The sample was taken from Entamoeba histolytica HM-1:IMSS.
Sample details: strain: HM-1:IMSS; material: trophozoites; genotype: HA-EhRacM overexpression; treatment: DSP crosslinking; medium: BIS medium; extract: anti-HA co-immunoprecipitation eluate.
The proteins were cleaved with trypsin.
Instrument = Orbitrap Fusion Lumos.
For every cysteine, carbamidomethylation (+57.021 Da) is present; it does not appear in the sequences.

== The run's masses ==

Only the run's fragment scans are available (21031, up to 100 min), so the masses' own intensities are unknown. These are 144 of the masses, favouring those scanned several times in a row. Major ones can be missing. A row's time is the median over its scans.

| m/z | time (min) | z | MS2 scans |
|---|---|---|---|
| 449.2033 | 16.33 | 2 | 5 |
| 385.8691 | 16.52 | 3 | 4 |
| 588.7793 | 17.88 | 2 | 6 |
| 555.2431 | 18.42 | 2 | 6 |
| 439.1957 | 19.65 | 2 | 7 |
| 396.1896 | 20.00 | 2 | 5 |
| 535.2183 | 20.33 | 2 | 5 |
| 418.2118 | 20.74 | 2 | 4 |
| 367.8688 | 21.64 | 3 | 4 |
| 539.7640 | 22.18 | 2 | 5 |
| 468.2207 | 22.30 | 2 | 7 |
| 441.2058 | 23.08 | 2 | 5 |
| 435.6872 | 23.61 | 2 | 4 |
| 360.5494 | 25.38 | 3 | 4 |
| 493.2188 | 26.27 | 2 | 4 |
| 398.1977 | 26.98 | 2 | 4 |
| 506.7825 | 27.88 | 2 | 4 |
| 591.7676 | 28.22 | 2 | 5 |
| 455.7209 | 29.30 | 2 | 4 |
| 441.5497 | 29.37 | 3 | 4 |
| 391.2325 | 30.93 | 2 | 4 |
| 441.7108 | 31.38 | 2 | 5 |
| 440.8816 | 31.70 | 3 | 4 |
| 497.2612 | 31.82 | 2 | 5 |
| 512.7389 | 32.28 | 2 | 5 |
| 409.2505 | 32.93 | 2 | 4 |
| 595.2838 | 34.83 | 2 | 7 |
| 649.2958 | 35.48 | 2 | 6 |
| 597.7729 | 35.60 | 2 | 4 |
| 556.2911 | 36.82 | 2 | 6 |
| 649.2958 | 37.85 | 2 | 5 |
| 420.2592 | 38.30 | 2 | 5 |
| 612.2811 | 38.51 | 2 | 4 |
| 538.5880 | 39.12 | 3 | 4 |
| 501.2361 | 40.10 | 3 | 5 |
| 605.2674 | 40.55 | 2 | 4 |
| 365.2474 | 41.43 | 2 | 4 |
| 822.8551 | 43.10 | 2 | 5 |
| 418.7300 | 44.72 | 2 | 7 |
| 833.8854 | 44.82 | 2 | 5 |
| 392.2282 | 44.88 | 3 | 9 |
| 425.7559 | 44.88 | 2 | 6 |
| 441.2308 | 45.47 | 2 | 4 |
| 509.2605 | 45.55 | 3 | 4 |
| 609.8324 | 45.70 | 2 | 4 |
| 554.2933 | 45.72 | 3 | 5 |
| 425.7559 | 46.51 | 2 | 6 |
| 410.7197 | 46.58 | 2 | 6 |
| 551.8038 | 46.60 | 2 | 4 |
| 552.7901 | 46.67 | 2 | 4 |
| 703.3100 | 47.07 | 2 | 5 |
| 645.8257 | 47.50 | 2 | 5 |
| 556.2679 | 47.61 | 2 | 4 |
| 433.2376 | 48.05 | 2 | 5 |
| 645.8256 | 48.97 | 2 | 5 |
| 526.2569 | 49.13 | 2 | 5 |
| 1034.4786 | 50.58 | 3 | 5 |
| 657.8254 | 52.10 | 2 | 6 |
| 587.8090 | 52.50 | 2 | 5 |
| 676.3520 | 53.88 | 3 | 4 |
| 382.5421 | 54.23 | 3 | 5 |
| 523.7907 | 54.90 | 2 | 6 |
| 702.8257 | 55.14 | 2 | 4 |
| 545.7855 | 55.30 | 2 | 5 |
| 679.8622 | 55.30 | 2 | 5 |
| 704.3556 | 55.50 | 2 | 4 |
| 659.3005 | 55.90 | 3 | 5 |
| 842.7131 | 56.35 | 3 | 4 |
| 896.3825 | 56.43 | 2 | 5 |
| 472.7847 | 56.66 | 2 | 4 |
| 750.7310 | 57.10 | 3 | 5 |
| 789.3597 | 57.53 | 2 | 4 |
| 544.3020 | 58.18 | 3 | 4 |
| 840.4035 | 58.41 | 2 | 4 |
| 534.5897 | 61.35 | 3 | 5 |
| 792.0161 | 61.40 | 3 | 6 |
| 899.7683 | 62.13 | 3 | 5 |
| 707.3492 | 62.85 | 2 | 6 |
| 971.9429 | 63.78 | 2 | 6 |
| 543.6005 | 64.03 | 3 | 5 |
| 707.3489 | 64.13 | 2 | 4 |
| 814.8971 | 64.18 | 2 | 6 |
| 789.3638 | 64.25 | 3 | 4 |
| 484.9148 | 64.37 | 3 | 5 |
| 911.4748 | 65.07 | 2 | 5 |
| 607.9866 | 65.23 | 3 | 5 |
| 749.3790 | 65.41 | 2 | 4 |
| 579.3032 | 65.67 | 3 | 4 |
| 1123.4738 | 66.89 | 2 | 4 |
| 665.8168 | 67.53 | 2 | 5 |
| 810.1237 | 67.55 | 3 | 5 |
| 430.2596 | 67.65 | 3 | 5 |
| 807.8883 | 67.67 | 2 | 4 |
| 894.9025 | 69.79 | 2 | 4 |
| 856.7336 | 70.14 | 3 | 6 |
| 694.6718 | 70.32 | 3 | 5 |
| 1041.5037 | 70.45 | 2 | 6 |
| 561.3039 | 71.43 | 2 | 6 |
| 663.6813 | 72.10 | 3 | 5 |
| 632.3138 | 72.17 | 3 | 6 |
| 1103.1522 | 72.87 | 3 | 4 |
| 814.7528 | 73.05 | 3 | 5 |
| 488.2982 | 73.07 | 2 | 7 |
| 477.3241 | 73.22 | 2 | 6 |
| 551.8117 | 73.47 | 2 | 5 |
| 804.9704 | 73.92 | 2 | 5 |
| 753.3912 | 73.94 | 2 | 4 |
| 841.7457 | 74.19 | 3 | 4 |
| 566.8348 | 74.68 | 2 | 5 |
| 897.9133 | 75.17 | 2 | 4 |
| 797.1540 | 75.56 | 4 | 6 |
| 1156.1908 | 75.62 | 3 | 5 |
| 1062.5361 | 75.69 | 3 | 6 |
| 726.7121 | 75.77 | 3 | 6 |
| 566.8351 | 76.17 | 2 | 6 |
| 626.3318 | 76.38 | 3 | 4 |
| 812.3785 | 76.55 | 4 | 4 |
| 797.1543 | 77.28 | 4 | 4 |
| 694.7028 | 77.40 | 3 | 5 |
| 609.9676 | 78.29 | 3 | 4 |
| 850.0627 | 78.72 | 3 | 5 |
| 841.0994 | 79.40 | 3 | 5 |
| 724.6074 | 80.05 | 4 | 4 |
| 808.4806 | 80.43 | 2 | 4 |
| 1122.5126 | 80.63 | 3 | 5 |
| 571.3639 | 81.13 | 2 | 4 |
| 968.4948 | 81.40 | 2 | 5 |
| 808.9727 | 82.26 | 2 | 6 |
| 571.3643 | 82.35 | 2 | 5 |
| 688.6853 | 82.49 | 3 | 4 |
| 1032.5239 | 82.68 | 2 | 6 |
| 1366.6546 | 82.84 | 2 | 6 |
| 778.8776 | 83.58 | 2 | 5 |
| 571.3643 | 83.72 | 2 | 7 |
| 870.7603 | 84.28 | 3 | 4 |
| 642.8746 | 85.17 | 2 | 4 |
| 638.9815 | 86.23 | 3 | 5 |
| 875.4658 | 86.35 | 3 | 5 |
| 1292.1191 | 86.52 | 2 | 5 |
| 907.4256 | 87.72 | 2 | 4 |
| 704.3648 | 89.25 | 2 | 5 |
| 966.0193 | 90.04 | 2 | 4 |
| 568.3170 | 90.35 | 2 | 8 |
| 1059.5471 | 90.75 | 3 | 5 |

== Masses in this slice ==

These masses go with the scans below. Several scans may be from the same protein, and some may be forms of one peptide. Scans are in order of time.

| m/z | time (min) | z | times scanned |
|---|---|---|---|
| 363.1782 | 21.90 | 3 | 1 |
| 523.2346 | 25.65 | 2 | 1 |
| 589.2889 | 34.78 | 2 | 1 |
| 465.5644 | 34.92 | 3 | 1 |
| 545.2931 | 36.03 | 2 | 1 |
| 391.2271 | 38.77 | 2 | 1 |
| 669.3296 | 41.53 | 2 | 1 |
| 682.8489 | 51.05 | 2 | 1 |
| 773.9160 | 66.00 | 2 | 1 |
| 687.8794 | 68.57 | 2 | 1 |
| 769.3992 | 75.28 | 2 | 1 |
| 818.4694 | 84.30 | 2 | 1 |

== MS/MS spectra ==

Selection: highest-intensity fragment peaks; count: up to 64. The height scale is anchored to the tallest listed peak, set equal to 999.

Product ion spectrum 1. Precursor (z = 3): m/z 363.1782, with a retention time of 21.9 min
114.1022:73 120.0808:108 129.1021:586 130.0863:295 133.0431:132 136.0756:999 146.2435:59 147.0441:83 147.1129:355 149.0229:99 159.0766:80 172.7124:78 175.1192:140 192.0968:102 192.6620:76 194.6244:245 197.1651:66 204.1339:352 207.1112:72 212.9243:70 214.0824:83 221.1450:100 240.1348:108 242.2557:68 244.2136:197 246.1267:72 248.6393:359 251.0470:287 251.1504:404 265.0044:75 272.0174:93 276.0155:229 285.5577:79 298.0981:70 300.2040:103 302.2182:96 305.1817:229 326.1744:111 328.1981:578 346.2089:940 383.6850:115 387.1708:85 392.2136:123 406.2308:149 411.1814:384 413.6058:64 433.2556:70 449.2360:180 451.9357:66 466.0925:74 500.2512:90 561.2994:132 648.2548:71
Assignments: 147.1129 (y1) | 204.1339 (y2) | 305.1817 (y3) | 392.2136 (y4) | 449.2360 (y5) | 251.1504 (b2) | 411.1814 (b3) | 129.1021 (y1-H2O) | 130.0863 (y1-NH3) | 133.0431 (imm C(cam))
Proposed peptide: IHCLDGSTGK (prob. 0.99)
Protein: Uncharacterized protein (EHI_049950, C4LUJ3)

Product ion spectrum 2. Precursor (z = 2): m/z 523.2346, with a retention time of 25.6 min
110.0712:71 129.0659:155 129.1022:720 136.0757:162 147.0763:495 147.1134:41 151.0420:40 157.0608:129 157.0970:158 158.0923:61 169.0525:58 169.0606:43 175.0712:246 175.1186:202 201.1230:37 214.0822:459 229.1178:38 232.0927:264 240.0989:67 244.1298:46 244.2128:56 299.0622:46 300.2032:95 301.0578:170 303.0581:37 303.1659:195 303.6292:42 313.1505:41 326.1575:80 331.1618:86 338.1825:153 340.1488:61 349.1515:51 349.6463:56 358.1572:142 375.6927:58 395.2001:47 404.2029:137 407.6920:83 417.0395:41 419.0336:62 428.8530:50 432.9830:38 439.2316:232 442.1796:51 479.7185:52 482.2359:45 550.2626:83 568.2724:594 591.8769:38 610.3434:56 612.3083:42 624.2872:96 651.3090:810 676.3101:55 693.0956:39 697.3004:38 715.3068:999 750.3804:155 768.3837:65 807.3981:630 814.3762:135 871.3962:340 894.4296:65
Assignments: 175.1186 (y1) | 338.1825 (y2) | 439.2316 (y3) | 568.2724 (y4) | 715.3068 (y5) | 358.1572 (y5^2+) | 814.3762 (y6) | 407.6920 (y6^2+) | 871.3962 (y7) | 479.7185 (y8^2+) | 175.0712 (b2) | 232.0927 (b3) | 331.1618 (b4) | 158.0923 (y1-NH3) | 550.2626 (y4-H2O) | 651.3090 (y5-CH4SO) | 697.3004 (y5-H2O) | 326.1575 (y5-CH4SO^2+) | 349.1515 (y5-H2O^2+) | 349.6463 (y5-NH3^2+) | 750.3804 (y6-CH4SO) | 375.6927 (y6-CH4SO^2+) | 807.3981 (y7-CH4SO) | 894.4296 (y8-CH4SO) | 157.0608 (b2-H2O) | 214.0822 (b3-H2O) | 313.1505 (b4-H2O) | 147.0763 (a2) | 303.1659 (a4) | 129.1022 (int(GV-CO)) | 157.0970 (int(GV)) | 244.1298 (int(SGV)) | 136.0757 (imm Y)
Proposed peptide: SSGVM(+15.99)ETYR (prob. 0.99)
Protein: Amino acid transporter, putative (EHI_194200, C4LZT5)

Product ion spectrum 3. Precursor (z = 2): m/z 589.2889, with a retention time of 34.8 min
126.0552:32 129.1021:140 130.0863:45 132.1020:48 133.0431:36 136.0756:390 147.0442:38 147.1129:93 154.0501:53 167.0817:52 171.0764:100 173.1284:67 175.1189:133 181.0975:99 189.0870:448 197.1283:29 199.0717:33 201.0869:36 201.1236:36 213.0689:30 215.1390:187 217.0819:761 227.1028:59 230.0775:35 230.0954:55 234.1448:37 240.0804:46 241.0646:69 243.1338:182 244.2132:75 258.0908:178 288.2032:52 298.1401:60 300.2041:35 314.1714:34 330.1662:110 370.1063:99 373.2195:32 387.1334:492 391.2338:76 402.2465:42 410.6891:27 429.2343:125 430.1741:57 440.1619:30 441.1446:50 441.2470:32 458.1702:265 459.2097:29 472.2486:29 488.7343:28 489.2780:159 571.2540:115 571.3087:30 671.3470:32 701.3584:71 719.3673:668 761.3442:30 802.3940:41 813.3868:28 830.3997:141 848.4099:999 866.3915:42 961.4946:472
Assignments: 175.1189 (y1) | 288.2032 (y2) | 402.2465 (y3) | 489.2780 (y4) | 719.3673 (y6) | 848.4099 (y7) | 961.4946 (y8) | 217.0819 (b2) | 330.1662 (b3) | 459.2097 (b4) | 472.2486 (y4-NH3) | 701.3584 (y6-H2O) | 830.3997 (y7-H2O) | 199.0717 (b2-H2O) | 189.0870 (a2) | 215.1390 (int(EI-CO)) | 243.1338 (int(EI))
Proposed peptide: SEIEETSNIR (prob. 0.99)
Protein: Uncharacterized protein (EHI_049950, C4LUJ3)

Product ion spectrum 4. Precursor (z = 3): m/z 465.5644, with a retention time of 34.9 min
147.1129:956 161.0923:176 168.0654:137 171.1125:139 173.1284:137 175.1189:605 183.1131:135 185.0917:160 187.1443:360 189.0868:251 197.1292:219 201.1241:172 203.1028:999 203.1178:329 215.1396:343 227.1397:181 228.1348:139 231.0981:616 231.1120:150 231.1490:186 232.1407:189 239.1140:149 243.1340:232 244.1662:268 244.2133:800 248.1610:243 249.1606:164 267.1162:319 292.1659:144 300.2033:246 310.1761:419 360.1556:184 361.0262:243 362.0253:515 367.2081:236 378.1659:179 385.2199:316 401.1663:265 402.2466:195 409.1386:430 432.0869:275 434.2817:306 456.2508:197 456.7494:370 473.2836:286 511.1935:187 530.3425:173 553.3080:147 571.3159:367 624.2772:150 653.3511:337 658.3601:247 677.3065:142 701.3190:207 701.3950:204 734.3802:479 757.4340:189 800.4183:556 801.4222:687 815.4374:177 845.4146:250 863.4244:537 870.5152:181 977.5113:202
Assignments: 147.1129 (y1) | 248.1610 (y2) | 385.2199 (y3) | 571.3159 (y5) | 734.3802 (y6) | 863.4244 (y7) | 231.0981 (b2) | 367.2081 (y3-H2O) | 553.3080 (y5-H2O) | 845.4146 (y7-H2O) | 401.1663 (b4-H2O) | 203.1028 (a2)
Proposed peptide: TESTIEYSVHTK (prob. 0.99)
Protein: Uncharacterized protein (EHI_049950, C4LUJ3)

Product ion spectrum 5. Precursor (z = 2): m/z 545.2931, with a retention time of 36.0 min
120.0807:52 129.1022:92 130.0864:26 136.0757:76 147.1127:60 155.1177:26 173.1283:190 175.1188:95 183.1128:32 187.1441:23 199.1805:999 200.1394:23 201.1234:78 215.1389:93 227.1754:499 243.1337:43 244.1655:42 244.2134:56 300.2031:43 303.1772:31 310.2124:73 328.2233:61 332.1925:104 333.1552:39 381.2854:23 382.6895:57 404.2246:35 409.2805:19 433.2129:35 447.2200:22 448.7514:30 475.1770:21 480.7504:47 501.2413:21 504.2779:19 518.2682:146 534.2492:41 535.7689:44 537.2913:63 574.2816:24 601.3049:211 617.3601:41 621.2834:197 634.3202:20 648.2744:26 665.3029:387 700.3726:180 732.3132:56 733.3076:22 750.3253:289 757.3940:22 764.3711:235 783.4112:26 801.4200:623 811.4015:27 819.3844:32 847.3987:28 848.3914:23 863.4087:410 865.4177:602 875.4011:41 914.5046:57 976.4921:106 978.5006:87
Assignments: 147.1127 (y1) | 332.1925 (y3) | 447.2200 (y4) | 534.2492 (y5) | 621.2834 (y6) | 750.3253 (y7) | 863.4087 (y8) | 976.4921 (y9) | 227.1754 (b2) | 129.1022 (y1-H2O) | 130.0864 (y1-NH3) | 732.3132 (y7-H2O) | 199.1805 (a2)
Proposed peptide: ILIESSDGQK (prob. 0.99)
Protein: Uncharacterized protein (EHI_049950, C4LUJ3)

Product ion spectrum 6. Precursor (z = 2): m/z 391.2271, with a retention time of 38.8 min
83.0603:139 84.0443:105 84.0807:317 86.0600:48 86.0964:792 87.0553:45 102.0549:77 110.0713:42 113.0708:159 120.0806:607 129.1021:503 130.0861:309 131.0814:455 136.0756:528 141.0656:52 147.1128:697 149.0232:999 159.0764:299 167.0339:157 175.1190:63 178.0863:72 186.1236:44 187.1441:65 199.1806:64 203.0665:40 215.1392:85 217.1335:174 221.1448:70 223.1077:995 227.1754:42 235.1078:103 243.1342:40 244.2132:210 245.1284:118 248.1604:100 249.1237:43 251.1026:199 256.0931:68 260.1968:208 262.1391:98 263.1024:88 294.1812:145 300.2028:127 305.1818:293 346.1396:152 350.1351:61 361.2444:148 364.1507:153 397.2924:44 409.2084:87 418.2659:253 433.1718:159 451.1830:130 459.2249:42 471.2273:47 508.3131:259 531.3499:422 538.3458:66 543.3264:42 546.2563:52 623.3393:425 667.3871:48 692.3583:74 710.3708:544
Assignments: 147.1128 (y1) | 248.1604 (y2) | 305.1818 (y3) | 418.2659 (y4) | 531.3499 (y5) | 251.1026 (b2) | 129.1021 (y1-H2O) | 130.0861 (y1-NH3) | 223.1077 (a2) | 84.0807 (imm K-NH3) | 86.0964 (imm L/I) | 136.0756 (imm Y)
Proposed peptide: SYIIGTK (prob. 0.98)
Protein: Uncharacterized protein (EHI_049950, C4LUJ3)
Likely co-fragmented peptide: ASDFTIK (2+, m/z 391.21): 159.0764 (b2) | 260.1968 (y2) | 361.2444 (y3) | 508.3131 (y4) | 623.3393 (y5) | 710.3708 (y6)

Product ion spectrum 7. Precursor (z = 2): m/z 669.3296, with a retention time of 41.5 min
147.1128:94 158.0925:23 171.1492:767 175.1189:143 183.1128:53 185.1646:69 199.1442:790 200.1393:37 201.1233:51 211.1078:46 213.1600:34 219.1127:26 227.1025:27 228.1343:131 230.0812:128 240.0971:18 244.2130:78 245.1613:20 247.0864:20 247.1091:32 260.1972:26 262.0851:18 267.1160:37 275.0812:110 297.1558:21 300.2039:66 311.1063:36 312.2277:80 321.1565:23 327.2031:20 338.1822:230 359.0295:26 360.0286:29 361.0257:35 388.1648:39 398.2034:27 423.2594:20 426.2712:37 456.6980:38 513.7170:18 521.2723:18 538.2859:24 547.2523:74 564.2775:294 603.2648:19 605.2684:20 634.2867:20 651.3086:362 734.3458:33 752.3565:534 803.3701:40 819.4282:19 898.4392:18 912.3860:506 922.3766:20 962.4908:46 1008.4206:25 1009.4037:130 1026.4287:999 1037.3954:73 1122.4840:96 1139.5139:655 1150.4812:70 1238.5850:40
Assignments: 175.1189 (y1) | 338.1822 (y2) | 564.2775 (y4) | 651.3086 (y5) | 752.3565 (y6) | 912.3860 (y7) | 456.6980 (y7^2+) | 1026.4287 (y8) | 513.7170 (y8^2+) | 1139.5139 (y9) | 1238.5850 (y10) | 199.1442 (b2) | 312.2277 (b3) | 426.2712 (b4) | 158.0925 (y1-NH3) | 321.1565 (y2-NH3) | 547.2523 (y4-NH3) | 634.2867 (y5-NH3) | 734.3458 (y6-H2O) | 1008.4206 (y8-H2O) | 1009.4037 (y8-NH3) | 1122.4840 (y9-NH3) | 171.1492 (a2) | 185.1646 (int(VI-CO)) | 200.1393 (int(IN-CO)) | 213.1600 (int(VI)) | 227.1025 (int(PE)) | 228.1343 (int(IN)) | 247.0864 (int(NC-CO)) | 262.0851 (int(CT)) | 275.0812 (int(NC)) | 327.2031 (int(VIN)) | 388.1648 (int(INC))
Proposed peptide: VVINCTSPEYR (prob. 0.99)
Protein: Uncharacterized protein (EHI_081710, C4M698)

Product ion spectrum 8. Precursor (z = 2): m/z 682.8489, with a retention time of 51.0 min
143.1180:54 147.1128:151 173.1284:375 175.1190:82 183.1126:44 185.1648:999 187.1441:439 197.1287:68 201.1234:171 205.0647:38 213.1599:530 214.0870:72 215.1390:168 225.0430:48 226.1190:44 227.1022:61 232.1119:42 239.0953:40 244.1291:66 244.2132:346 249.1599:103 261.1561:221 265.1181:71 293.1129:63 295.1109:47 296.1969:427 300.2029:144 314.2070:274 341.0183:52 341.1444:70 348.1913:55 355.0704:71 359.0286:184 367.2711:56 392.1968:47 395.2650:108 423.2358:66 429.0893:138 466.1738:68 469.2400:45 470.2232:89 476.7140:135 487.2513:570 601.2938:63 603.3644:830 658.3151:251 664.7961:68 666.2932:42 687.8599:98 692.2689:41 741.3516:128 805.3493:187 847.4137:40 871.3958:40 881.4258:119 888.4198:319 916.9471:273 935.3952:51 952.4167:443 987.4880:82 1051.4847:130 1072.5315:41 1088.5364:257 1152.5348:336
Assignments: 147.1128 (y1) | 261.1561 (y2) | 487.2513 (y4) | 601.2938 (y5) | 658.3151 (y6) | 805.3493 (y7) | 952.4167 (y8) | 476.7140 (y8^2+) | 1051.4847 (y9) | 1152.5348 (y10) | 213.1599 (b2) | 314.2070 (b3) | 244.1291 (y2-NH3) | 469.2400 (y4-H2O) | 470.2232 (y4-NH3) | 741.3516 (y7-CH4SO) | 888.4198 (y8-CH4SO) | 935.3952 (y8-NH3) | 987.4880 (y9-CH4SO) | 1088.5364 (y10-CH4SO) | 296.1969 (b3-H2O) | 395.2650 (b4-H2O) | 185.1648 (a2) | 173.1284 (int(TV-CO)) | 183.1126 (int(TV-H2O)) | 187.1441 (int(IT-CO)) | 197.1287 (int(IT-H2O)) | 201.1234 (int(TV)) | 205.0647 (int(M(+15.99)G)) | 215.1390 (int(IT)) | 227.1022 (int(PE)) | 295.1109 (int(FM(+15.99))) | 341.1444 (int(NPE)) | 348.1913 (int(TVF)) | 466.1738 (int(FM(+15.99)GN))
Proposed peptide: VITVFM(+15.99)GNPENK (prob. 0.99)
Protein: Uncharacterized protein (EHI_081710, C4M698)

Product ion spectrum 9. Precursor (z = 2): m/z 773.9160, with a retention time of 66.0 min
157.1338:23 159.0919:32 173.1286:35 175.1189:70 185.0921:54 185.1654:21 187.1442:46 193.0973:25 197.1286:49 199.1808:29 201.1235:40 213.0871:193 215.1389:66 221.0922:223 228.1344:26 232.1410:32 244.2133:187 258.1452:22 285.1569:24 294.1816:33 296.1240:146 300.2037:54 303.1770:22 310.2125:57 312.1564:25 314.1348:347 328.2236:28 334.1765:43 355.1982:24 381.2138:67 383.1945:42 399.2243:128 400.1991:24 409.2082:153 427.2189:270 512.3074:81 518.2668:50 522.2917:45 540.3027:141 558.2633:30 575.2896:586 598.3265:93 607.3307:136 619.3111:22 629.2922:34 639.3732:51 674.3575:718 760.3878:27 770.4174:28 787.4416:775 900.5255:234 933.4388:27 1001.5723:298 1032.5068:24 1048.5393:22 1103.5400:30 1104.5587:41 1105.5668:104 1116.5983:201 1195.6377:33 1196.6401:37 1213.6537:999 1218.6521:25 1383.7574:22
Assignments: 175.1189 (y1) | 232.1410 (y2) | 303.1770 (y3) | 518.2668 (y5) | 575.2896 (y6) | 674.3575 (y7) | 787.4416 (y8) | 900.5255 (y9) | 1001.5723 (y10) | 1116.5983 (y11) | 1213.6537 (y12) | 607.3307 (y12^2+) | 1383.7574 (y14) | 221.0922 (b2) | 334.1765 (b3) | 760.3878 (b7) | 558.2633 (y6-NH3) | 770.4174 (y8-NH3) | 1195.6377 (y12-H2O) | 598.3265 (y12-H2O^2+) | 629.2922 (b6-H2O) | 193.0973 (a2) | 185.0921 (int(PD-CO)) | 187.1442 (int(TI-CO)) | 197.1286 (int(TI-H2O)) | 213.0871 (int(PD)) | 215.1389 (int(TI)) | 296.1240 (int(PDT-H2O)) | 310.2125 (int(TII-H2O)) | 314.1348 (int(PDT)) | 328.2236 (int(TII)) | 383.1945 (int(GIPD)) | 427.2189 (int(IPDT)) | 540.3027 (int(PDTII)) | 639.3732 (int(PDTIIV)) | 1196.6401 (y12-H2O M+1)
Proposed peptide: YGIPDTIIVGNTAGR (prob. 0.99)
Protein: Uncharacterized protein (EHI_049950, C4LUJ3)

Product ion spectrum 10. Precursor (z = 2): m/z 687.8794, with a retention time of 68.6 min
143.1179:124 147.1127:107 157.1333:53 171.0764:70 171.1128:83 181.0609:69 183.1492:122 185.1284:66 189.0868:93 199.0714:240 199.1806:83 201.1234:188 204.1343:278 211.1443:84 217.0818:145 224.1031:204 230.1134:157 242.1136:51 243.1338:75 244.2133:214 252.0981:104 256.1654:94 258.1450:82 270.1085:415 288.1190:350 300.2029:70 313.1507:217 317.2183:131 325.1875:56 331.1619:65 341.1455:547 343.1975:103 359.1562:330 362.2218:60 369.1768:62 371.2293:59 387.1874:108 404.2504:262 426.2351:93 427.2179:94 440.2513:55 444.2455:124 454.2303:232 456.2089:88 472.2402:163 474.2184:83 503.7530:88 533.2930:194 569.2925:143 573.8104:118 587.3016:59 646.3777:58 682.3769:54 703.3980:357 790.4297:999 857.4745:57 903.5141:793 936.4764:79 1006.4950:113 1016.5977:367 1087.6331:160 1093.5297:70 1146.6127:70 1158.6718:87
Assignments: 147.1127 (y1) | 204.1343 (y2) | 317.2183 (y3) | 404.2504 (y4) | 533.2930 (y5) | 646.3777 (y6) | 703.3980 (y7) | 790.4297 (y8) | 903.5141 (y9) | 1016.5977 (y10) | 1087.6331 (y11) | 1158.6718 (y12) | 217.0818 (b2) | 288.1190 (b3) | 359.1562 (b4) | 472.2402 (b5) | 343.1975 (y7-H2O^2+) | 199.0714 (b2-H2O) | 270.1085 (b3-H2O) | 341.1455 (b4-H2O) | 454.2303 (b5-H2O) | 189.0868 (a2) | 331.1619 (a4) | 444.2455 (a5) | 143.1179 (int(GI-CO)) | 157.1333 (int(AL-CO)) | 171.1128 (int(GI)) | 185.1284 (int(AL)) | 201.1234 (int(IS)) | 230.1134 (int(SAA)) | 243.1338 (int(IE)) | 256.1654 (int(AAL)) | 258.1450 (int(ISG)) | 371.2293 (int(LISG)) | 387.1874 (int(SGIE))
Proposed peptide: ESAALISGIESIGK (prob. 0.99)
Protein: Uncharacterized protein (EHI_049950, C4LUJ3)

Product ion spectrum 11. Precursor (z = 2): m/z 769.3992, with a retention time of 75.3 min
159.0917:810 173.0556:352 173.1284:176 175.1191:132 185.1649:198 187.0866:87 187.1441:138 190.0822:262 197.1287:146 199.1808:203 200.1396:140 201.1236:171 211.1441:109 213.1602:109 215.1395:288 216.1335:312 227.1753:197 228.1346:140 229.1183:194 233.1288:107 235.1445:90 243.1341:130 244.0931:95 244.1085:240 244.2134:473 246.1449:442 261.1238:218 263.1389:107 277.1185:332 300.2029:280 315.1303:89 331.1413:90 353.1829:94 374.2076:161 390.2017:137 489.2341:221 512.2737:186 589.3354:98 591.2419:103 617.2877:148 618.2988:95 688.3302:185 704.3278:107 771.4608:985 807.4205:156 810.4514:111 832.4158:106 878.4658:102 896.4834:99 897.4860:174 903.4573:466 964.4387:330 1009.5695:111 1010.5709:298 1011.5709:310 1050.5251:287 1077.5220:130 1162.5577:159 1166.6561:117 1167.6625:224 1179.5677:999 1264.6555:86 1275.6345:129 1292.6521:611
Assignments: 246.1449 (y2) | 216.1335 (b2) | 589.3354 (b5) | 832.4158 (b7) | 903.4573 (b8) | 1050.5251 (b9) | 1179.5677 (b10) | 1292.6521 (b11) | 228.1346 (y2-H2O) | 229.1183 (y2-NH3) | 1275.6345 (b11-NH3) | 1264.6555 (a11) | 315.1303 (int(DQA)) | 374.2076 (int(PYI)) | 390.2017 (int(FEL)) | 489.2341 (int(PYID)) | 688.3302 (int(PYIDQA))
Proposed peptide: SKPYIDQAFELIN (prob. 0.99)
Protein: Uncharacterized protein (EHI_081710, C4M698)

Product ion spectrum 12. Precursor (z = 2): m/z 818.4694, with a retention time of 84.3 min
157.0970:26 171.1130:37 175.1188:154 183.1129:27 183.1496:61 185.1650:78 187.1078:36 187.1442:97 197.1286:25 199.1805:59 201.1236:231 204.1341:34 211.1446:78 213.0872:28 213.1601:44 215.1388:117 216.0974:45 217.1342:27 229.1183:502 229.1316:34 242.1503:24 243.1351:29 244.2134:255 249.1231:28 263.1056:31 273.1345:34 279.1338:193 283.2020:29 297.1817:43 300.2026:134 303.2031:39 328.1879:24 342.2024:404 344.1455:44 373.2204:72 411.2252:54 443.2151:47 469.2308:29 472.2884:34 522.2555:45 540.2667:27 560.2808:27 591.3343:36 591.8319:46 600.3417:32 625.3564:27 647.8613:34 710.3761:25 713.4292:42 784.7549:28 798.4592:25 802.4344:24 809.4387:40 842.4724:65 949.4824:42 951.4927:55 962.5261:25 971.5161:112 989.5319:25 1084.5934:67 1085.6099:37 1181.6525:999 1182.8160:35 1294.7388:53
Assignments: 175.1188 (y1) | 373.2204 (y3) | 472.2884 (y4) | 600.3417 (y5) | 713.4292 (y6) | 842.4724 (y7) | 971.5161 (y8) | 1084.5934 (y9) | 1181.6525 (y10) | 591.3343 (y10^2+) | 1294.7388 (y11) | 229.1183 (b2) | 342.2024 (b3) | 201.1236 (a2) | 183.1496 (int(IP-CO)) | 197.1286 (int(VP)) | 211.1446 (int(IP)) | 215.1388 (int(LE-CO)) | 242.1503 (int(IQ)) | 243.1351 (int(LE)) | 469.2308 (int(PLEE)) | 710.3761 (int(PLEEIQ)) | 591.8319 (y10^2+ M+1)
Proposed peptide: DILIPLEEIQVPTR (prob. 0.99)
Protein: Uncharacterized protein (EHI_198590, C4LWQ5)

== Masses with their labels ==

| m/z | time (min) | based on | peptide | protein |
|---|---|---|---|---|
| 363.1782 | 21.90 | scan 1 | IHCLDGSTGK | Uncharacterized protein (C4LUJ3) |
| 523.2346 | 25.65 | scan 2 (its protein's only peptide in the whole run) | SSGVM(+15.99)ETYR | Amino acid transporter, putative (C4LZT5) (rests on one peptide) |
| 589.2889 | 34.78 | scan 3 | SEIEETSNIR | Uncharacterized protein (C4LUJ3) |
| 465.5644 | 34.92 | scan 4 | TESTIEYSVHTK | Uncharacterized protein (C4LUJ3) |
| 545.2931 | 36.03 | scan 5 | ILIESSDGQK | Uncharacterized protein (C4LUJ3) |
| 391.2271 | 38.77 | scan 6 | SYIIGTK | Uncharacterized protein (C4LUJ3) |
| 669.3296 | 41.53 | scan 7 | VVINCTSPEYR | Uncharacterized protein (C4M698) |
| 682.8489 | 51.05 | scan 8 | VITVFM(+15.99)GNPENK | Uncharacterized protein (C4M698) |
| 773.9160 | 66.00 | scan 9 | YGIPDTIIVGNTAGR | Uncharacterized protein (C4LUJ3) |
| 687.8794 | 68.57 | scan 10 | ESAALISGIESIGK | Uncharacterized protein (C4LUJ3) |
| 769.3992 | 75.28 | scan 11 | SKPYIDQAFELIN | Uncharacterized protein (C4M698) |
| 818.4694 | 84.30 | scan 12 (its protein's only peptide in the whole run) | DILIPLEEIQVPTR | Uncharacterized protein (C4LWQ5) (rests on one peptide) |

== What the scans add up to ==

- Scans 1, 3, 4, 5, 6, 9 and 10: 7 peptides of Uncharacterized protein (EHI_049950, C4LUJ3). These scans cover residues 70-98, 194-203, 368-374, 388-397, 427-436 and 488-499 of its 543 residues.
- Scans 7, 8 and 11: 3 peptides of Uncharacterized protein (EHI_081710, C4M698). These scans cover residues 19-29, 237-248 and 306-318 of its 318 residues.